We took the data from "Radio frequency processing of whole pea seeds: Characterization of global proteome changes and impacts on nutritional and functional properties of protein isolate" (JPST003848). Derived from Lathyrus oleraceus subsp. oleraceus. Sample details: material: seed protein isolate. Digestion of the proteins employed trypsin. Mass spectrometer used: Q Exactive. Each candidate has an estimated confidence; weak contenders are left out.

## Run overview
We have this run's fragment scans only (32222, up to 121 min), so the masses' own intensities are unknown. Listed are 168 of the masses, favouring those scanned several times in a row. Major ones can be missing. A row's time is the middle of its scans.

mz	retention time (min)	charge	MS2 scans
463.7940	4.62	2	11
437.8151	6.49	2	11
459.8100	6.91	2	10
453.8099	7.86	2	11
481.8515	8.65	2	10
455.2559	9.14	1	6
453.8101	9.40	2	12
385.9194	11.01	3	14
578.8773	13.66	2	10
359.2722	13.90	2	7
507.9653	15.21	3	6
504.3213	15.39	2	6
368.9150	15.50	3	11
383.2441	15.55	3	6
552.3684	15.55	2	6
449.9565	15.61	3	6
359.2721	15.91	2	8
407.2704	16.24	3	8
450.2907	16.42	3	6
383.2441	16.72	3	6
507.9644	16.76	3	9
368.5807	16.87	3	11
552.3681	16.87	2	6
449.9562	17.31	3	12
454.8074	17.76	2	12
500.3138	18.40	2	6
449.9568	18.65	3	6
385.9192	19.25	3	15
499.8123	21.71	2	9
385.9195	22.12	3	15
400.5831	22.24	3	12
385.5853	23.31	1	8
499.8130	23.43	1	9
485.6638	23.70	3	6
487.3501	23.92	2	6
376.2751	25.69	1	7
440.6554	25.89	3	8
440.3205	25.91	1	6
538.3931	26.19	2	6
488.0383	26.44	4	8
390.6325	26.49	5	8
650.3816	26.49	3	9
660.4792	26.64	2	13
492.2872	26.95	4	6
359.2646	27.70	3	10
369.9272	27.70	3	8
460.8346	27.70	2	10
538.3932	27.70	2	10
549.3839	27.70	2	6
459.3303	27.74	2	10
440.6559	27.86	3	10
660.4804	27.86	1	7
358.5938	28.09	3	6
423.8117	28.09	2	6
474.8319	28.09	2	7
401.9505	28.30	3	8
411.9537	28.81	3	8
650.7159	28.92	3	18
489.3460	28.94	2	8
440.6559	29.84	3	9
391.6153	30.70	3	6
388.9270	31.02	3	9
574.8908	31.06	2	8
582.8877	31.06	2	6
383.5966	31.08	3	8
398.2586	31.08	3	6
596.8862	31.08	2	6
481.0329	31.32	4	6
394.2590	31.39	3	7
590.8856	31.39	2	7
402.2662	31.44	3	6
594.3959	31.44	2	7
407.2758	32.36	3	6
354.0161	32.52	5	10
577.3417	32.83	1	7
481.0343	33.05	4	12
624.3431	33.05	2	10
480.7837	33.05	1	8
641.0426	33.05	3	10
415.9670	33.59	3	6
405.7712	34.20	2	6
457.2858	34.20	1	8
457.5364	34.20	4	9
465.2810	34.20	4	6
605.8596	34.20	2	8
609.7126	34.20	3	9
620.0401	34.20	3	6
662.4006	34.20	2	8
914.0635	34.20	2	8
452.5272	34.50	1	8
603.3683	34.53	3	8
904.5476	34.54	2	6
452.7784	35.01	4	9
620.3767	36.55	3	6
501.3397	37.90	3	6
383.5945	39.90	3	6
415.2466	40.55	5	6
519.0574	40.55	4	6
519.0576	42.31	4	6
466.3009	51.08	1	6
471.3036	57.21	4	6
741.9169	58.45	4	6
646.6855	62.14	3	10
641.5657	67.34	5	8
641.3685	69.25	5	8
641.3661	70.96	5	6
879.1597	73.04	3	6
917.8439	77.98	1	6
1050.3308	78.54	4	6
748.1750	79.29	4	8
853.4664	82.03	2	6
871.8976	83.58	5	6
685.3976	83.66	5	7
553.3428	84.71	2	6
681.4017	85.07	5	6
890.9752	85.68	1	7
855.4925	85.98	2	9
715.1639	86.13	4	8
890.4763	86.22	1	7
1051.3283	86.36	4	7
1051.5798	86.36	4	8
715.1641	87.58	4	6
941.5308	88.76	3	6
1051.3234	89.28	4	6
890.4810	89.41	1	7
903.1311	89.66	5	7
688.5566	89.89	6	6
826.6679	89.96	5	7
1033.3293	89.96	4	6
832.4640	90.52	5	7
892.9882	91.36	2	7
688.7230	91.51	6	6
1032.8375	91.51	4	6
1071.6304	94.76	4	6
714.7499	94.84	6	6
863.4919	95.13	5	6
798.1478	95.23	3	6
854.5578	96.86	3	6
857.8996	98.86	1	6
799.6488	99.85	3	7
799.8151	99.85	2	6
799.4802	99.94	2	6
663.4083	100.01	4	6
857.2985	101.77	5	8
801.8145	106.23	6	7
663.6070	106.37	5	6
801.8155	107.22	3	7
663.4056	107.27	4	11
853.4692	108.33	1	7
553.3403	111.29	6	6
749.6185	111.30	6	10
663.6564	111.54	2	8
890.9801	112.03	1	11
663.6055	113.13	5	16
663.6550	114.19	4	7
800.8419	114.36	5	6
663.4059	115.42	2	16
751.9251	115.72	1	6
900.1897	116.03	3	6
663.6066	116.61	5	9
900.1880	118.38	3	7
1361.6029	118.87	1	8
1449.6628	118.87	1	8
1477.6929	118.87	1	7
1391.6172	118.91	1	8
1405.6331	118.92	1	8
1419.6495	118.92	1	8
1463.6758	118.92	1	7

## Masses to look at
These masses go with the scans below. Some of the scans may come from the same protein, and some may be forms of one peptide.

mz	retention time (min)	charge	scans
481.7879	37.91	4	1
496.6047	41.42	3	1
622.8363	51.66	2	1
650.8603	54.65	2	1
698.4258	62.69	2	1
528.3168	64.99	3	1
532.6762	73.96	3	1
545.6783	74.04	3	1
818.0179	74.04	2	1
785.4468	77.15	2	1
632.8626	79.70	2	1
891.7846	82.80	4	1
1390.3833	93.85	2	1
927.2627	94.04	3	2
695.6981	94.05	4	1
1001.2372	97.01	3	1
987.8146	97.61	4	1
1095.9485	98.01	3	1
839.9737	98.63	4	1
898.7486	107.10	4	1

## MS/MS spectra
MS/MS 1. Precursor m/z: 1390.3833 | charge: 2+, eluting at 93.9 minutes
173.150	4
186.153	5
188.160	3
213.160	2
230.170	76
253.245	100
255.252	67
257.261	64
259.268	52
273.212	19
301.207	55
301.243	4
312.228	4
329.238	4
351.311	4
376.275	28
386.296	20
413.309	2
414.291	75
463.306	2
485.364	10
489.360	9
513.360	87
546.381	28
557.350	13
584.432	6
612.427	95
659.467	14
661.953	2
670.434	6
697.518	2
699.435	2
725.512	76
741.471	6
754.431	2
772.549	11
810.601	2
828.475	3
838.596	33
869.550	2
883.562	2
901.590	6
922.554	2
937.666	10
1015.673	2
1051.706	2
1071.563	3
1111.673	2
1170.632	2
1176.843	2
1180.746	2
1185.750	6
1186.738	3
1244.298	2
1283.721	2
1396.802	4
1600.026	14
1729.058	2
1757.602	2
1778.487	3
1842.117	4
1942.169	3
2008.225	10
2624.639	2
Assigned peaks: 213.160 internal IV | 230.170 tag ion | 273.212 a1 | 301.207 b1 | 312.228 internal IVV | 376.275 y1 | 386.296 a2 | 414.291 b2 | 485.364 a3 | 489.360 y2 | 513.360 b3 | 546.381 y3 | 584.432 a4 | 612.427 b4 | 659.467 y4 | 697.518 a5 | 725.512 b5 | 772.549 y5 | 810.601 a6 | 838.596 b6 | 901.590 y6 | 937.666 b7 | 1051.706 b8 | 1180.746 b9 | 1185.750 y9 | 1600.026 y11 | 1729.058 y12 | 1942.169 y14 | 2008.225 b15
Plausible peptides:
- (+229.16)-AIVVLLVNEGK(+229.16)GNLELLGLK(+229.16) (confidence 99%)

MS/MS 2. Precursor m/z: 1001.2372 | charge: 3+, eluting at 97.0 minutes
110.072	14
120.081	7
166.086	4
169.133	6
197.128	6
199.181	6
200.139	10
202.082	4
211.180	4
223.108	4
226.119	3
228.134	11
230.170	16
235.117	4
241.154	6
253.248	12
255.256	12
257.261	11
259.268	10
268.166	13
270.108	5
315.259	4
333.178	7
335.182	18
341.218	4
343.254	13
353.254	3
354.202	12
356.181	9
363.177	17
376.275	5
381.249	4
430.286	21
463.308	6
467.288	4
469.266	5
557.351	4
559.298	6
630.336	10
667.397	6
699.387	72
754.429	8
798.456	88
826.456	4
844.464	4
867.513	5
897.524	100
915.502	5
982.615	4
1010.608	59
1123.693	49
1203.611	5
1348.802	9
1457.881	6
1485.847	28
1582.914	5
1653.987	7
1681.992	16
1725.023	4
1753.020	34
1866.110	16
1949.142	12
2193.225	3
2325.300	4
Assigned peaks: 110.072 H immonium | 120.081 F immonium | 166.086 y1 | 169.133 internal PV-CO | 197.128 internal PV | 200.139 internal NL-CO | 202.082 internal SN | 223.108 y2 | 226.119 internal PAG | 228.134 internal NL | 230.170 tag ion | 235.117 internal HP | 268.166 internal PVA | 270.108 internal PGD | 315.259 a1 | 341.218 internal LNL | 343.254 b1 | 363.177 internal PAGH | 381.249 internal PVAI | 430.286 b2 | 559.298 internal PAGHPV | 699.387 b5 | 798.456 b6 | 897.524 b7 | 982.615 a8 | 1010.608 b8 | 1123.693 b9 | 1348.802 b12 | 1582.914 b14 | 1653.987 a15 | 1681.992 b15 | 1725.023 a16 | 1753.020 b16 | 1866.110 b17 | 1949.142 b18-H2O
Plausible peptides:
- (+229.16)-LSPGDVVIIPAGHPVAITASSNLNLLGF (confidence 99%)

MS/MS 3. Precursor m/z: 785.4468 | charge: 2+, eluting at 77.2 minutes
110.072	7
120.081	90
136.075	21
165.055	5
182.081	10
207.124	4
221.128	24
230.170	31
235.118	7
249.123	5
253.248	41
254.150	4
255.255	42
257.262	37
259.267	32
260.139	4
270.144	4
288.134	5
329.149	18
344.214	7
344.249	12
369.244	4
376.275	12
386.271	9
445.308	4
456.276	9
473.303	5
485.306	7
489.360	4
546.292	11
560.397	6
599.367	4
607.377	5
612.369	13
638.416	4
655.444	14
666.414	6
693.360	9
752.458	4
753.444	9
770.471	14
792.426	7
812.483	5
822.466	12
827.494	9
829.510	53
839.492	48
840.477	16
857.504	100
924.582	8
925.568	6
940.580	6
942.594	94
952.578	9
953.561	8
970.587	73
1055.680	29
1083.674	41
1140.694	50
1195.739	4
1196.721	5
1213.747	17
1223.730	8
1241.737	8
Assigned peaks: 120.081 F immonium | 136.075 Y immonium | 182.081 y1 | 221.128 internal TF-CO | 230.170 tag ion | 249.123 internal TF | 329.149 y2 | 386.271 b1 | 445.308 a2 | 456.276 b2-NH3 | 473.303 b2 | 612.369 b10-H2O++ | 666.414 b4-NH3 | 752.458 b5-H2O | 753.444 b5-NH3 | 770.471 b5 | 829.510 a6 | 839.492 b6-H2O | 840.477 b6-NH3 | 857.504 b6 | 942.594 a7 | 952.578 b7-H2O | 953.561 b7-NH3 | 970.587 b7 | 1055.680 a8 | 1083.674 b8 | 1140.694 b9 | 1213.747 a10 | 1223.730 b10-H2O | 1241.737 b10
Plausible peptides:
- (+229.16)-RSPLSSILGTFY (confidence 99%)

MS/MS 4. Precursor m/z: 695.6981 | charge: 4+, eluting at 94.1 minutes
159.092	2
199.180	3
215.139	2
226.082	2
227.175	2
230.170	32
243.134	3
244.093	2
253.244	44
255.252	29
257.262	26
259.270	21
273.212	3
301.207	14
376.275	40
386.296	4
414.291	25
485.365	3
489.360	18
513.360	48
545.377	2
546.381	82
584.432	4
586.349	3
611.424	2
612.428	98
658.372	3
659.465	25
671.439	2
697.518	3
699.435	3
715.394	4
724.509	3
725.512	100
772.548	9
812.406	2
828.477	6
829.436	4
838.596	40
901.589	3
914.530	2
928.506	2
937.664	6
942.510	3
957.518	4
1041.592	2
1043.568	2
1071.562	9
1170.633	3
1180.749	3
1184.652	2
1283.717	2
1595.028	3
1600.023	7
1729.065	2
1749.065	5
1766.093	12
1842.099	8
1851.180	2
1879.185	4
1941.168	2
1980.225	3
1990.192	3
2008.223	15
The same neutral mass as scan 1, at another charge and at about the same time. The peaks in common include that scan's y1, y2, y3, y4, y5, y6, y11 and y12.
Assigned peaks: 199.180 internal LL-CO | 215.139 internal LE-CO | 226.082 internal NE-H2O | 227.175 internal LL | 230.170 tag ion | 243.134 internal LE | 244.093 internal NE | 273.212 a1 | 301.207 b1 | 376.275 y1 | 386.296 a2 | 414.291 b2 | 485.365 a3 | 489.360 y2 | 513.360 b3 | 546.381 y3 | 584.432 a4 | 586.349 internal GK(+229.16)GN | 612.428 b4 | 658.372 internal NEGK(+229.16) | 659.465 y4 | 697.518 a5 | 725.512 b5 | 772.548 y5 | 838.596 b6 | 901.589 y6 | 937.664 b7 | 1180.749 b9 | 1595.028 b11 | 1600.023 y11 | 1729.065 y12 | 1749.065 b13-NH3 | 1766.093 b13 | 1851.180 a14 | 1879.185 b14 | 1980.225 a15 | 1990.192 b15-H2O | 2008.223 b15
Plausible peptides:
- (+229.16)-AIVVLLVNEGK(+229.16)GNLELLGLK(+229.16) (confidence 99%)

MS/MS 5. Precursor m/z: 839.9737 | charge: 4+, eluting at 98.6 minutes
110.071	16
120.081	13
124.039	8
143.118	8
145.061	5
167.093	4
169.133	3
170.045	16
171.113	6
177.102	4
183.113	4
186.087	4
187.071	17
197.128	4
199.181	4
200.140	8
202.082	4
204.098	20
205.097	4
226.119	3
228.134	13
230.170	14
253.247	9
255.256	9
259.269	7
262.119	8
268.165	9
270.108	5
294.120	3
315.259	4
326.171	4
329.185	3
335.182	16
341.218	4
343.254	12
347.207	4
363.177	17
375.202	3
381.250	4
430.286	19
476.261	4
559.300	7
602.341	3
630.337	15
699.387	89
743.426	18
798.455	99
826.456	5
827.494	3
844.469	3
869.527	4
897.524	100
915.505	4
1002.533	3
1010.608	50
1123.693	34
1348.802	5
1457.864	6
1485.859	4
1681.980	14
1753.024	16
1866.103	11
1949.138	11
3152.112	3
Relative to scan 2, this peptide measures about 355.18 Da heavier. Recurring here: that scan's b6, b7, b8, b9, b12, b15, b16 and b17.
Assigned peaks: 110.071 H immonium | 120.081 F immonium | 143.118 internal VA-CO | 169.133 internal PV-CO | 171.113 internal VA | 177.102 internal GF-CO | 186.087 y2-H2O | 187.071 y2-NH3 | 197.128 internal PV | 200.140 internal NL-CO | 202.082 internal SN | 204.098 y2 | 205.097 internal GF | 226.119 internal PAG | 228.134 internal NL | 230.170 tag ion | 262.119 internal GFG | 268.165 internal PVA | 270.108 internal PGD | 315.259 a1 | 341.218 internal LNL | 343.254 b1 | 363.177 internal PAGH | 375.202 internal LGFG | 381.250 internal PVAI | 430.286 b2 | 559.300 internal PAGHPV | 699.387 b5 | 798.455 b6 | 869.527 a7 | 897.524 b7 | 1010.608 b8 | 1123.693 b9 | 1348.802 b12 | 1457.864 a13 | 1485.859 b13 | 1681.980 b15 | 1753.024 b16 | 1866.103 b17 | 1949.138 b18-H2O
Plausible peptides:
- (+229.16)-LSPGDVVIIPAGHPVAITASSNLNLLGFGINA (confidence 90%)

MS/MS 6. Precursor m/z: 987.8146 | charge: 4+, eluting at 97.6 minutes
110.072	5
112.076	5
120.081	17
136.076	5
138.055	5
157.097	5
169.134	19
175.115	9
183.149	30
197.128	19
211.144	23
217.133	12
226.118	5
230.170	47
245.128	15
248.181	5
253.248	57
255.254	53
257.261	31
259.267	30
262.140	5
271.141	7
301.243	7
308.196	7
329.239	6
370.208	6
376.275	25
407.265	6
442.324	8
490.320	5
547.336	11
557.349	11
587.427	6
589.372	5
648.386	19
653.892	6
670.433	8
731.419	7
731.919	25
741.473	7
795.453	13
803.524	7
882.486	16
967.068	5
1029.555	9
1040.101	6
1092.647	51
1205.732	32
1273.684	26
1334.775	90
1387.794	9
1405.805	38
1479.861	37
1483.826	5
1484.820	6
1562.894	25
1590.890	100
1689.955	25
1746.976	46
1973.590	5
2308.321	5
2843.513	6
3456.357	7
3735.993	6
Assigned peaks: 120.081 F immonium | 157.097 internal VG | 169.134 internal VP-CO | 183.149 internal PI-CO | 197.128 internal VP | 211.144 internal PI | 217.133 internal PF-CO | 230.170 tag ion | 245.128 internal PF | 271.141 internal GVN | 308.196 internal PIP | 370.208 internal VGVN | 376.275 y1 | 407.265 internal VPIP | 490.320 y2 | 547.336 y3 | 587.427 b1 | 648.386 y4 | 731.919 b9++ | 795.453 y5 | 882.486 y6 | 1029.555 y7 | 1092.647 b5 | 1205.732 b6 | 1273.684 y9 | 1334.775 b7 | 1387.794 b8-H2O | 1405.805 b8 | 1483.826 y11 | 1484.820 y11 isotope | 1562.894 a10 | 1590.890 b10 | 1689.955 b11 | 1746.976 b12
Plausible peptides:
- (+229.16)-K(+229.16)FQTEIEAGQVGVNVPIPVPLPFFSFTGNK(+229.16) (confidence 99%)

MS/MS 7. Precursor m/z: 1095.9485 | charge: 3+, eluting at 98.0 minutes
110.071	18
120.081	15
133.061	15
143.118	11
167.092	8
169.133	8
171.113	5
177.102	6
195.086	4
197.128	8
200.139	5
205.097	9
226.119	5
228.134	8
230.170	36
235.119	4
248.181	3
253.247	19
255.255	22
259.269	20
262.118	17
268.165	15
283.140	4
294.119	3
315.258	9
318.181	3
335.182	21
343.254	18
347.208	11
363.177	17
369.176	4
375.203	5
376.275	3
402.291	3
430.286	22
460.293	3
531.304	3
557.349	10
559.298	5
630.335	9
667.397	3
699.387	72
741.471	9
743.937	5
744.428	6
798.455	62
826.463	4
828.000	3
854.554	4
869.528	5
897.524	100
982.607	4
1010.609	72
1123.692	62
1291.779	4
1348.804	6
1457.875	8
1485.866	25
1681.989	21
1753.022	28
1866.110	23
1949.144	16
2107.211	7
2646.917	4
Relative to scan 5, this peptide measures about 71.04 Da lighter. Shared peaks include scan 5's b7, b8, b9, b12, b13, b15, b16 and b17. Shifted by that mass: scan 5's y2 to 133.061 (y1 here).
Assigned peaks: 110.071 H immonium | 120.081 F immonium | 133.061 y1 | 143.118 internal VA-CO | 167.092 internal GH-CO | 169.133 internal PV-CO | 171.113 internal VA | 177.102 internal GF-CO | 195.086 internal GH | 197.128 internal PV | 205.097 internal GF | 226.119 internal PAG | 228.134 y2-H2O | 230.170 tag ion | 235.119 internal HP | 262.118 internal GFG | 268.165 internal PVA | 315.258 a1 | 318.181 internal LGF | 343.254 b1 | 363.177 internal PAGH | 369.176 internal PGDV | 375.203 internal LGFG | 402.291 a2 | 430.286 b2 | 559.298 internal PAGHPV | 699.387 b5 | 798.455 b6 | 869.528 a7 | 897.524 b7 | 1010.609 b8 | 1123.692 b9 | 1291.779 b11 | 1348.804 b12 | 1457.875 a13 | 1485.866 b13 | 1681.989 b15 | 1753.022 b16 | 1866.110 b17 | 1949.144 b18-H2O | 2107.211 b20-H2O
Plausible peptides:
- (+229.16)-LSPGDVVIIPAGHPVAITASSNLNLLGFGIN (confidence 90%)

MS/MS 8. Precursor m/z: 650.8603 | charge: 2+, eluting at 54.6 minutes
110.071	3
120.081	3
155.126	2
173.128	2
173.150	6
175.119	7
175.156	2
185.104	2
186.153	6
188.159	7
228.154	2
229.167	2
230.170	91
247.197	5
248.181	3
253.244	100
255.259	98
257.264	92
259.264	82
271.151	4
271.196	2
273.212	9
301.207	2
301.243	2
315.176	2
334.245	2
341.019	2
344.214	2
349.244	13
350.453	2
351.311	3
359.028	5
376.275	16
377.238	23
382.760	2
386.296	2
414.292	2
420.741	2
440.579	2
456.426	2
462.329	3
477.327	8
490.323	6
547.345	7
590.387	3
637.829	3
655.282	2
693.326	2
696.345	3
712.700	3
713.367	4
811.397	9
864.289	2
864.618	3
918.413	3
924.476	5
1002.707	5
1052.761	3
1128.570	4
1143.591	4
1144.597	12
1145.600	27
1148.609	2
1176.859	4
Assigned peaks: 120.081 F immonium | 230.170 tag ion | 349.244 a1 | 376.275 y1 | 377.238 b1 | 462.329 a2 | 477.327 y2 | 490.323 b2 | 547.345 b3 | 696.345 b4 | 811.397 y5 | 924.476 y6
Plausible peptides:
- [+229.1629]-FLGC[+45.9877]QTK[+229.1629] (confidence 90%)

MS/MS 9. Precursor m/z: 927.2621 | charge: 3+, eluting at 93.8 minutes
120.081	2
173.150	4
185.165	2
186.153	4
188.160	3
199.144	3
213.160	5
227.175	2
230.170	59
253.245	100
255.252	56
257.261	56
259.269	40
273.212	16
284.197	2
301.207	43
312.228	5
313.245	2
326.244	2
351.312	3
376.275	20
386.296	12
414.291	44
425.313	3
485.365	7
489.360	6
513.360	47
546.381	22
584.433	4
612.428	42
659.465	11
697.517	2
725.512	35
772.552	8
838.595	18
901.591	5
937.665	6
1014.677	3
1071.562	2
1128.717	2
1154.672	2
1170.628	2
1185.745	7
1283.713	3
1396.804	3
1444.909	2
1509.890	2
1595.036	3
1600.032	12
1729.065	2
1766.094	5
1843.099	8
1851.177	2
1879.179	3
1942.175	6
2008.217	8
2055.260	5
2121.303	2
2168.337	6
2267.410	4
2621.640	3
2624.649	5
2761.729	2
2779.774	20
The same neutral mass as scan 4, in a different charge state and at about the same time. Recurring here: scan 4's y1, y2, y3, y4, y5, y6, y11 and y12.
Assigned peaks: 185.165 internal IV-CO | 199.144 internal VV | 213.160 internal IV | 227.175 internal LL | 230.170 tag ion | 273.212 a1 | 284.197 internal LLG | 301.207 b1 | 312.228 internal IVV | 326.244 internal VLL | 376.275 y1 | 386.296 a2 | 414.291 b2 | 425.313 internal IVVL | 485.365 a3 | 489.360 y2 | 513.360 b3 | 546.381 y3 | 584.433 a4 | 612.428 b4 | 659.465 y4 | 697.517 a5 | 725.512 b5 | 772.552 y5 | 838.595 b6 | 901.591 y6 | 937.665 b7 | 1014.677 y7 | 1128.717 y8 | 1185.745 y9 | 1595.036 b11 | 1600.032 y11 | 1729.065 y12 | 1766.094 b13 | 1843.099 y13 | 1851.177 a14 | 1879.179 b14 | 1942.175 y14 | 2008.217 b15 | 2055.260 y15 | 2121.303 b16 | 2168.337 y16 | 2267.410 y17 | 2779.774 p
Plausible peptides:
- (+229.16)-AIVVLLVNEGK(+229.16)GNLELLGLK(+229.16) (confidence 99%)

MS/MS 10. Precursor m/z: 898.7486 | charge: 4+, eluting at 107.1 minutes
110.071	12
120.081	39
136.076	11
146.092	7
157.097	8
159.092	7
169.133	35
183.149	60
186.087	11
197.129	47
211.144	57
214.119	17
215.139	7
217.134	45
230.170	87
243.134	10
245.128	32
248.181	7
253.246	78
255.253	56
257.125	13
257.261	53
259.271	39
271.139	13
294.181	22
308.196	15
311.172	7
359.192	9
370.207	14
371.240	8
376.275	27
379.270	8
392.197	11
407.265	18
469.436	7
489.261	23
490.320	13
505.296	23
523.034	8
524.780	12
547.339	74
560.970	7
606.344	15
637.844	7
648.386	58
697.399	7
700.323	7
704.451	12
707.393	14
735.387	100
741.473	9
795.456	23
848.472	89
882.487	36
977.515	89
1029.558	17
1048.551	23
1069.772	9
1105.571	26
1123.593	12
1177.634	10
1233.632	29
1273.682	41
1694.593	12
Assigned peaks: 120.081 F immonium | 157.097 internal VG | 169.133 internal VP-CO | 183.149 internal PI-CO | 186.087 internal GQ | 197.129 internal VP | 211.144 internal PI | 214.119 internal VN | 215.139 internal EI-CO | 217.134 internal PF-CO | 230.170 tag ion | 243.134 internal EI | 245.128 internal PF | 257.125 internal AGQ | 271.139 internal GVN | 294.181 internal PVP | 308.196 internal PIP | 311.172 internal NVP | 370.207 internal VGVN | 376.275 y1 | 392.197 internal PFF | 407.265 internal VPIP | 490.320 y2 | 505.296 b2 | 547.339 y3 | 606.344 b3 | 648.386 y4 | 707.393 a4 | 735.387 b4 | 795.456 y5 | 848.472 b5 | 882.487 y6 | 977.515 b6 | 1029.558 y7 | 1048.551 b7 | 1105.571 b8 | 1233.632 b9 | 1273.682 y9
Plausible peptides:
- (+229.16)-FQTEIEAGQVGVNVPIPVPLPFFSFTGNK(+229.16) with an M+1 precursor (confidence 90%)
- (+229.16)-FQTEIEAGQVGVN(+0.98)VPIPVPLPFFSFTGNK(+229.16) (confidence 5%)

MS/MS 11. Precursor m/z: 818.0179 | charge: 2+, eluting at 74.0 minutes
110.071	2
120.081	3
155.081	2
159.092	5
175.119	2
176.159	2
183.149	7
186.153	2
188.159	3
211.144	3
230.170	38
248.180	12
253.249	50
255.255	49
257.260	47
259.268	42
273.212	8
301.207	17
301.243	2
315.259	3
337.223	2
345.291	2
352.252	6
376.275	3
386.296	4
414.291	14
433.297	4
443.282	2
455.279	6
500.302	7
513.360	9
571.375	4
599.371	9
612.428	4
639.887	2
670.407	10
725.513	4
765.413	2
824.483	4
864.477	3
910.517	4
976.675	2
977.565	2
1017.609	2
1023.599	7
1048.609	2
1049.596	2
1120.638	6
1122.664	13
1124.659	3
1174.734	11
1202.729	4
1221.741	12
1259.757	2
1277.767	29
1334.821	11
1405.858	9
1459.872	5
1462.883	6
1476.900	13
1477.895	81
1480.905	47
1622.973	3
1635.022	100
Against scan 1, the neutral mass is about 1144.73 Da lighter. The peaks in common include scan 1's b1, b2, b3, b4, b5 and y1.
Assigned peaks: 230.170 tag ion | 273.212 a1 | 301.207 b1 | 376.275 y1 | 386.296 a2 | 414.291 b2 | 433.297 y2 | 513.360 b3 | 612.428 b4 | 725.513 b5 | 910.517 y6 | 1023.599 y7 | 1122.664 y8 | 1174.734 a9 | 1202.729 b9 | 1221.741 y9 | 1259.757 b10 | 1334.821 y10 | 1635.022 p
Plausible peptides:
- (+229.16)-AIVVLLVNEGK(+229.16) with a sodium ion in place of a proton (+21.982 Da); the site is not settled (confidence 90%)

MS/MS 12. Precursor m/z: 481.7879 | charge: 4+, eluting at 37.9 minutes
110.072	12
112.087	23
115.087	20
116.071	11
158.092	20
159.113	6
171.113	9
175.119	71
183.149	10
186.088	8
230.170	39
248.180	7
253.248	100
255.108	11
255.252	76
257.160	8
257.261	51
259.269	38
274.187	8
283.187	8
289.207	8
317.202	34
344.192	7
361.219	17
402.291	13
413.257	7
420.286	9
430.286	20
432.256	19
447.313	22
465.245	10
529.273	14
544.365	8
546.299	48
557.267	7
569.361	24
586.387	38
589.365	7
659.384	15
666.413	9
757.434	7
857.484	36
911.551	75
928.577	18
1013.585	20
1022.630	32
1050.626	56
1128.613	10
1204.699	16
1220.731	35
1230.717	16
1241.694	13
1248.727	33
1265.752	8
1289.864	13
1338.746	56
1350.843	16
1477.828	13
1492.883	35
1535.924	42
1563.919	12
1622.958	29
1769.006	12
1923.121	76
Assigned peaks: 112.087 R-NH3 immonium | 158.092 y1-NH3 | 175.119 y1 | 186.088 internal NA | 230.170 tag ion | 257.160 y2-NH3 | 274.187 y2 | 289.207 a1 | 317.202 b1 | 344.192 y3-NH3 | 361.219 y3 | 402.291 a2 | 430.286 b2 | 432.256 y4 | 529.273 y5-NH3 | 546.299 y5 | 569.361 b3-NH3 | 586.387 b3 | 659.384 y6 | 666.413 b4-NH3 | 857.484 y8 | 911.551 b6 | 1013.585 y9 | 1050.626 b7-NH3 | 1128.613 y10 | 1241.694 y11 | 1248.727 b9-NH3 | 1265.752 b9 | 1338.746 y12 | 1477.828 y13-NH3 | 1492.883 b11 | 1535.924 a12 | 1563.919 b12
Plausible peptides:
- (+229.16)-SIRPLDRPTINASVR (confidence 99%)

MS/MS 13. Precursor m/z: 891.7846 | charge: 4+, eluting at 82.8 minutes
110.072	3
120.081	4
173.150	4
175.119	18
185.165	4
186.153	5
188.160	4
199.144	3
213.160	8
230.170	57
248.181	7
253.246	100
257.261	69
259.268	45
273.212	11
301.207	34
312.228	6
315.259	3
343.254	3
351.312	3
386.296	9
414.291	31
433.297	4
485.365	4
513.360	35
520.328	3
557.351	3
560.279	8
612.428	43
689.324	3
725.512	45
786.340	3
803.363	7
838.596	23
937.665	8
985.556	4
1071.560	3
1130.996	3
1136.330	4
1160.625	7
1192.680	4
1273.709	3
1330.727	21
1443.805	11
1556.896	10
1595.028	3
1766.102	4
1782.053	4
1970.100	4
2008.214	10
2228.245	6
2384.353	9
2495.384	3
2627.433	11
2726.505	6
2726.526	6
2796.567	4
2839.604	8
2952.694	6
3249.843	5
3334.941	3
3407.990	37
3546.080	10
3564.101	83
Compared with scan 9, this peptide measures about 784.34 Da heavier. Shared peaks include scan 9's b3, b4, b5, b6, b7, b11, b13 and b15. Moved by the same mass: scan 9's y1 to 1160.625 (y7 here), y2 to 1273.709 (y8 here), y3 to 1330.727 (y9 here), y4 to 1443.805 (y10 here), y5 to 1556.896 (y11 here).
Assigned peaks: 175.119 y1 | 185.165 internal IV-CO | 199.144 internal VV | 213.160 internal IV | 230.170 tag ion | 273.212 a1 | 301.207 b1 | 312.228 internal IVV | 386.296 a2 | 414.291 b2 | 485.365 a3 | 513.360 b3 | 560.279 y4 | 612.428 b4 | 689.324 y5 | 725.512 b5 | 786.340 y6-NH3 | 803.363 y6 | 838.596 b6 | 937.665 b7 | 1160.625 y7 | 1192.680 y17++ | 1273.709 y8 | 1330.727 y9 | 1443.805 y10 | 1556.896 y11 | 1595.028 b11 | 1766.102 b13 | 1970.100 y15 | 2008.214 b15 | 2384.353 y17 | 2495.384 y18-H2O | 2627.433 y19 | 2726.526 y20 | 2839.604 y21 | 2952.694 y22 | 3564.101 p
Plausible peptides:
- (+229.16)-AIVVLLVNEGK(+229.16)GNLELLGLK(+229.16)NEQQER (confidence 99%)

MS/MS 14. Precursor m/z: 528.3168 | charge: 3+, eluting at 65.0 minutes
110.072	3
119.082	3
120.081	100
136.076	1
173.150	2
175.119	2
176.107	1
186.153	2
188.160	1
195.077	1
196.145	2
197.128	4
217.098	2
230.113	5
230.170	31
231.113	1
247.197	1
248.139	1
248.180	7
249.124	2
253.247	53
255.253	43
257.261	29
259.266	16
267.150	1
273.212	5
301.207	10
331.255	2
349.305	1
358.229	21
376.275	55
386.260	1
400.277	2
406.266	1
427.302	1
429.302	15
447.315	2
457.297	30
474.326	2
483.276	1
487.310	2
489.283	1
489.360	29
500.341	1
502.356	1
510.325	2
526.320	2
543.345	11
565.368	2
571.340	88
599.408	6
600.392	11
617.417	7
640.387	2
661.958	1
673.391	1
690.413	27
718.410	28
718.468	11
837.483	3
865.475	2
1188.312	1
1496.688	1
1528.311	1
Assigned peaks: 120.081 F immonium | 230.113 internal TQ | 230.170 tag ion | 231.113 internal FT-H2O | 249.124 internal FT | 273.212 a1 | 301.207 b1 | 358.229 b2 | 376.275 y1 | 429.302 a3 | 457.297 b3 | 489.360 y2 | 543.345 a4 | 571.340 b4 | 599.408 y3-H2O | 600.392 y3-NH3 | 617.417 y3 | 690.413 a5 | 718.410 b5 | 718.468 y4 | 837.483 a6 | 865.475 b6
Plausible peptides:
- (+229.16)-AGVNFFTQIK(+229.16) (confidence 99%)

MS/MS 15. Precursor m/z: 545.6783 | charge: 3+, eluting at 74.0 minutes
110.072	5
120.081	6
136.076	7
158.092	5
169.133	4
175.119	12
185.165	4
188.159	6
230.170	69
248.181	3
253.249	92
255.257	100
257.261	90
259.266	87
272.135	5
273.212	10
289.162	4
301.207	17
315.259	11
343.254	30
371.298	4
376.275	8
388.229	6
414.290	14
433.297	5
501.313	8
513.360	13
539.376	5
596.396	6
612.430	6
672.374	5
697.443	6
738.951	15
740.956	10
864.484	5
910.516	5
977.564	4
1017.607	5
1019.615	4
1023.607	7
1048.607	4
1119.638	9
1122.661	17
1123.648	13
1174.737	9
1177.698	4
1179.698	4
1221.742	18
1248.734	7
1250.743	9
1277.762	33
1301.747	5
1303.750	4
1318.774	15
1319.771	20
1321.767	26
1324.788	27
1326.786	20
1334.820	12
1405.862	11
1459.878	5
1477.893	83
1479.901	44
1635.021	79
Assigned peaks: 230.170 tag ion | 273.212 a1 | 301.207 b1 | 376.275 y1 | 414.290 b2 | 433.297 y2 | 513.360 b3 | 612.430 b4 | 910.516 y6 | 1023.607 y7 | 1122.661 y8 | 1221.742 y9 | 1334.820 y10 | 1635.021 p
Plausible peptides:
- (+229.16)-AIVVLLVNEGK(+229.16), carrying a sodium ion in place of a proton (+21.982 Da) at an undetermined site (confidence 40%)
- other (confidence 60%)

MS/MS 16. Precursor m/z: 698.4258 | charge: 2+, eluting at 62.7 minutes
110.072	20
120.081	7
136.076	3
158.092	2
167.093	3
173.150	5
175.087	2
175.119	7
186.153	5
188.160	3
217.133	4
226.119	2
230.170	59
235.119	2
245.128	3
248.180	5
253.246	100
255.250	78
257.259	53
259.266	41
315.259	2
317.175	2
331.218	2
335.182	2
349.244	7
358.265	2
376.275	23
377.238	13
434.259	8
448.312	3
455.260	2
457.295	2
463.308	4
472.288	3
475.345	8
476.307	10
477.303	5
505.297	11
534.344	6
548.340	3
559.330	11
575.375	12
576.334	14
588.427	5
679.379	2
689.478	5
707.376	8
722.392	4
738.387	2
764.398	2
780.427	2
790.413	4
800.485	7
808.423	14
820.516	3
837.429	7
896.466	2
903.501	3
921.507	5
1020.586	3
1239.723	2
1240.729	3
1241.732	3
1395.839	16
Assigned peaks: 120.081 F immonium | 230.170 tag ion | 349.244 a1 | 358.265 y1-H2O | 376.275 y1 | 377.238 b1 | 434.259 b2 | 475.345 y2 | 477.303 a3 | 505.297 b3 | 548.340 a4 | 576.334 b4 | 588.427 y3 | 679.379 a5 | 689.478 y4 | 707.376 b5 | 780.427 a6 | 790.413 b6-H2O | 808.423 b6 | 820.516 y5 | 903.501 b7-H2O | 921.507 b7 | 1395.839 p
Plausible peptides:
- (+229.16)-FGAAMTLVK(+229.16) (confidence 99%)

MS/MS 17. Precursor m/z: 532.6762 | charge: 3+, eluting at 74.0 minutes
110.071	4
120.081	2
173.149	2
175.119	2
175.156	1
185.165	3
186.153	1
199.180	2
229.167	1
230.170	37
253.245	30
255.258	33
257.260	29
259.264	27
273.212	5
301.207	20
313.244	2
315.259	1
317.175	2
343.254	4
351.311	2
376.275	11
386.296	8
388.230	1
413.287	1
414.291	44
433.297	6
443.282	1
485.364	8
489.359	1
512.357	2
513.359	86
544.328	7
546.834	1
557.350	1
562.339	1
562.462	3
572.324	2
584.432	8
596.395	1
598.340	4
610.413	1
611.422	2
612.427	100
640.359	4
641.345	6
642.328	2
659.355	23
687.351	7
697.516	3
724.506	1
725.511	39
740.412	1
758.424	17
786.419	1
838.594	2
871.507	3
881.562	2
Relative to scan 11, this peptide measures about 39.01 Da lighter. Shared peaks include that scan's b1, b2, b3, b4, b5, y1 and y2. Moved by the same mass: that scan's y6 to 871.507.
Assigned peaks: 230.170 tag ion | 273.212 a1 | 301.207 b1 | 376.275 y1 | 386.296 a2 | 414.291 b2 | 433.297 y2 | 485.364 a3 | 513.359 b3 | 544.328 y3-H2O | 562.339 y3 | 584.432 a4 | 612.427 b4 | 641.345 y4-H2O | 642.328 y4-NH3 | 659.355 y4 | 697.516 a5 | 725.511 b5 | 740.412 y5-H2O | 758.424 y5 | 838.594 b6 | 871.507 y6
Plausible peptides:
- (+229.16)-AIVVLLVN(-17.03)EGK(+229.16) (confidence 75%)
- other (confidence 25%)

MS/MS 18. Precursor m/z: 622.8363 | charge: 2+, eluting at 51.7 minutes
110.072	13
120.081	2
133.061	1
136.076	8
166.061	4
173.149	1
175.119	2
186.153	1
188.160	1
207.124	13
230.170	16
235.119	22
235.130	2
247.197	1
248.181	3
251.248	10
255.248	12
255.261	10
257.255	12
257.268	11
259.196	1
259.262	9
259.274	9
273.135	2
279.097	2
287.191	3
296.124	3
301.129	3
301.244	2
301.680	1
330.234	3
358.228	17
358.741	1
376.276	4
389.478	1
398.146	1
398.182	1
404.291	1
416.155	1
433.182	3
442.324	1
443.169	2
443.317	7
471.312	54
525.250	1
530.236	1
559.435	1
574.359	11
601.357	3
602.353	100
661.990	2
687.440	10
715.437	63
Assigned peaks: 110.072 H immonium | 133.061 y1 | 136.076 Y immonium | 207.124 internal PH-CO | 230.170 tag ion | 235.119 internal PH | 259.196 a1 | 273.135 internal HY-CO | 279.097 y2-NH3 | 287.191 b1 | 296.124 y2 | 301.129 internal HY | 330.234 a2 | 358.228 b2 | 398.182 internal PHY | 416.155 y3-NH3 | 433.182 y3 | 443.317 a3 | 471.312 b3 | 530.236 y4 | 574.359 a4 | 602.353 b4 | 687.440 a5 | 715.437 b5
Plausible peptides:
- (+229.16)-GALMLPHYN (confidence 99%)

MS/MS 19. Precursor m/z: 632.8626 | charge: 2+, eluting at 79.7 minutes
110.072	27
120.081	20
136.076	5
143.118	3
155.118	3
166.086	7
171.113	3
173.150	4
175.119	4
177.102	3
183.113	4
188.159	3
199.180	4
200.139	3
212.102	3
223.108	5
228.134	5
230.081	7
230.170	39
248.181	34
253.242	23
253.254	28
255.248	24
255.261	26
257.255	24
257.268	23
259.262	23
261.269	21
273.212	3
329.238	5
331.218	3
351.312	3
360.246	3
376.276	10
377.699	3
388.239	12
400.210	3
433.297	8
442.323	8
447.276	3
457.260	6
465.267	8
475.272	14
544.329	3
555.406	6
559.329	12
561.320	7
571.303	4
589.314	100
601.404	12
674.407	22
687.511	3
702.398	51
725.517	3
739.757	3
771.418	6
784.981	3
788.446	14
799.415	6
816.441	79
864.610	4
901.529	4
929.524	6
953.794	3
Assigned peaks: 120.081 F immonium | 166.086 y1 | 223.108 y2 | 230.170 tag ion | 273.212 a1 | 360.246 a2 | 388.239 b2 | 447.276 a3 | 457.260 b3-H2O | 475.272 b3 | 561.320 a4 | 571.303 b4-H2O | 589.314 b4 | 674.407 a5 | 702.398 b5 | 788.446 a6 | 799.415 b6-NH3 | 816.441 b6 | 901.529 a7 | 929.524 b7
Plausible peptides:
- (+229.16)-ASSNLNLLGF (confidence 99%)

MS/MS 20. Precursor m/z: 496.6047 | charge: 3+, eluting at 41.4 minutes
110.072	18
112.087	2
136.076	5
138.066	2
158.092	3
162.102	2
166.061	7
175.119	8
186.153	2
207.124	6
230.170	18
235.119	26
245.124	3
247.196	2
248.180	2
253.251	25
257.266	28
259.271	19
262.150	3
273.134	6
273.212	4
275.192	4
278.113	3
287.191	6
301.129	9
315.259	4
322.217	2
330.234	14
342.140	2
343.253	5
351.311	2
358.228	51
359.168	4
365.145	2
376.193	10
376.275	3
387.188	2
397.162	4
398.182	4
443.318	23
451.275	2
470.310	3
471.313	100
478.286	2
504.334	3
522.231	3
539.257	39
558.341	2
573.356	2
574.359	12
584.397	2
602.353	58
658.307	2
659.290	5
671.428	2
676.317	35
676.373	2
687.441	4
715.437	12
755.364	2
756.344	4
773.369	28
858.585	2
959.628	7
Against scan 18, the neutral mass is about 243.13 Da heavier. Shared peaks include that scan's b1, b2, b3, b4 and b5. Shifted by that mass: scan 18's y1 to 376.193 (y3 here), y2 to 539.257 (y4 here), y3 to 676.317 (y5 here), y4 to 773.369 (y6 here).
Assigned peaks: 110.072 H immonium | 112.087 R-NH3 immonium | 136.076 Y immonium | 158.092 y1-NH3 | 175.119 y1 | 207.124 internal PH-CO | 230.170 tag ion | 235.119 internal PH | 245.124 y2-NH3 | 262.150 y2 | 273.134 internal HY-CO | 278.113 internal YN | 287.191 b1 | 301.129 internal HY | 330.234 a2 | 358.228 b2 | 359.168 y3-NH3 | 365.145 internal YNS | 376.193 y3 | 387.188 y6++ | 398.182 internal PHY | 443.318 a3 | 471.313 b3 | 522.231 y4-NH3 | 539.257 y4 | 574.359 a4 | 602.353 b4 | 658.307 y5-H2O | 659.290 y5-NH3 | 676.317 y5 | 687.441 a5 | 715.437 b5 | 755.364 y6-H2O | 756.344 y6-NH3 | 773.369 y6
Plausible peptides:
- (+229.16)-GALMLPHYNSR (confidence 99%)

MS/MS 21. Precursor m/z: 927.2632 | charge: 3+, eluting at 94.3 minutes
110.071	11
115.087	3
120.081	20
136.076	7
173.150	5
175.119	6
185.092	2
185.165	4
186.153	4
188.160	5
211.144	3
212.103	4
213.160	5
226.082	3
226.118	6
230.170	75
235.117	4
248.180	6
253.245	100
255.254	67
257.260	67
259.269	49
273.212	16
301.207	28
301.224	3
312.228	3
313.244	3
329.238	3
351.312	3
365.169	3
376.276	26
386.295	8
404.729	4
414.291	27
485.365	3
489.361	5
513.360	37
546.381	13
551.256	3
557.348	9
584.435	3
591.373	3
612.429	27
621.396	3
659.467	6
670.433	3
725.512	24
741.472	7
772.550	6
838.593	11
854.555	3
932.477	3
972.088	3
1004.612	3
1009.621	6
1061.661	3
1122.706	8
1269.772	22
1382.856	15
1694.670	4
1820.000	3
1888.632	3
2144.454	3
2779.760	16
Same precursor as scan 9. Recurring here: that scan's b4, b5, b6, y1, y2, y3, y4 and y5.
Assigned peaks: 230.170 tag ion | 273.212 a1 | 301.207 b1 | 312.228 internal IVV | 376.276 y1 | 386.295 a2 | 414.291 b2 | 485.365 a3 | 489.361 y2 | 513.360 b3 | 546.381 y3 | 584.435 a4 | 612.429 b4 | 659.467 y4 | 725.512 b5 | 772.550 y5 | 838.593 b6 | 1004.612 b15++ | 2779.760 p
Plausible peptides:
- (+229.16)-AIVVLLVNEGK(+229.16)GNLELLGLK(+229.16) (confidence 99%)

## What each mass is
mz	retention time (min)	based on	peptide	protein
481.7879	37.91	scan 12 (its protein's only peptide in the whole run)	(+229.16)-SIRPLDRPTINASVR	Pyruvate dehydrogenase E1 component subunit beta (A0A9D5B6B2) (rests on one peptide)
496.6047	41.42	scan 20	(+229.16)-GALMLPHYNSR	cvc
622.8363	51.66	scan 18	(+229.16)-GALMLPHYN	cvc
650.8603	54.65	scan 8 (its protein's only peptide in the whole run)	[+229.1629]-FLGC[+45.9877]QTK[+229.1629]	Ferredoxin-like protein (A0A9D4WNI8) (rests on one peptide)
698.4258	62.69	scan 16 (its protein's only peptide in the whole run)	(+229.16)-FGAAMTLVK(+229.16)	Glycolipid transfer protein 1 (A0A9D4WAK2) (rests on one peptide)
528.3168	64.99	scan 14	(+229.16)-AGVNFFTQIK(+229.16)	methylmalonate-semialdehyde dehydrogenase (CoA acylating) (A0A9D4VLW2)
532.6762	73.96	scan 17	(+229.16)-AIVVLLVN(-17.03)EGK(+229.16) (uncertain)	cvc, if the peptide is right
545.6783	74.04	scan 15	(+229.16)-AIVVLLVNEGK(+229.16), carrying a sodium ion in place of a proton (+21.982 Da) at an undetermined site (only a guess)	cvc, if the peptide is right
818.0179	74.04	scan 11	(+229.16)-AIVVLLVNEGK(+229.16) and a sodium ion in place of a proton (+21.982 Da), position not fixed by the fragments	cvc
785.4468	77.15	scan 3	(+229.16)-RSPLSSILGTFY	cvc
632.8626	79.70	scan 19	(+229.16)-ASSNLNLLGF	cvc (or a close relative)
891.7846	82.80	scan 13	(+229.16)-AIVVLLVNEGK(+229.16)GNLELLGLK(+229.16)NEQQER	cvc
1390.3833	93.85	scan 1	(+229.16)-AIVVLLVNEGK(+229.16)GNLELLGLK(+229.16)	cvc
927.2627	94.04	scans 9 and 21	(+229.16)-AIVVLLVNEGK(+229.16)GNLELLGLK(+229.16)	cvc
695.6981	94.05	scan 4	(+229.16)-AIVVLLVNEGK(+229.16)GNLELLGLK(+229.16)	cvc
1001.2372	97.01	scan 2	(+229.16)-LSPGDVVIIPAGHPVAITASSNLNLLGF	cvc
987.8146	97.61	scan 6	(+229.16)-K(+229.16)FQTEIEAGQVGVNVPIPVPLPFFSFTGNK(+229.16)	methylmalonate-semialdehyde dehydrogenase (CoA acylating) (A0A9D4VLW2)
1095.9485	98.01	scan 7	(+229.16)-LSPGDVVIIPAGHPVAITASSNLNLLGFGIN	cvc
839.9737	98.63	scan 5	(+229.16)-LSPGDVVIIPAGHPVAITASSNLNLLGFGINA	cvc
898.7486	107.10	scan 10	(+229.16)-FQTEIEAGQVGVNVPIPVPLPFFSFTGNK(+229.16) with an M+1 precursor	methylmalonate-semialdehyde dehydrogenase (CoA acylating) (A0A9D4VLW2)

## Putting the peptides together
- Scans 1, 2, 3, 4, 5, 7, 9, 11, 13, 18, 19, 20 and 21: 10 peptides of Convicilin (cvc, Q9M3X6). These scans cover residues 455-491, 508-539 and 602-613 of its 613 residues. 1 of the peptides could also come from a close relative. Scans 15 and 17 may belong here too.
- Scans 6, 10 and 14: 3 peptides of methylmalonate-semialdehyde dehydrogenase (CoA acylating) (KIW84_072668, A0A9D4VLW2). These scans cover residues 494-523 and 536-545 of its 570 residues.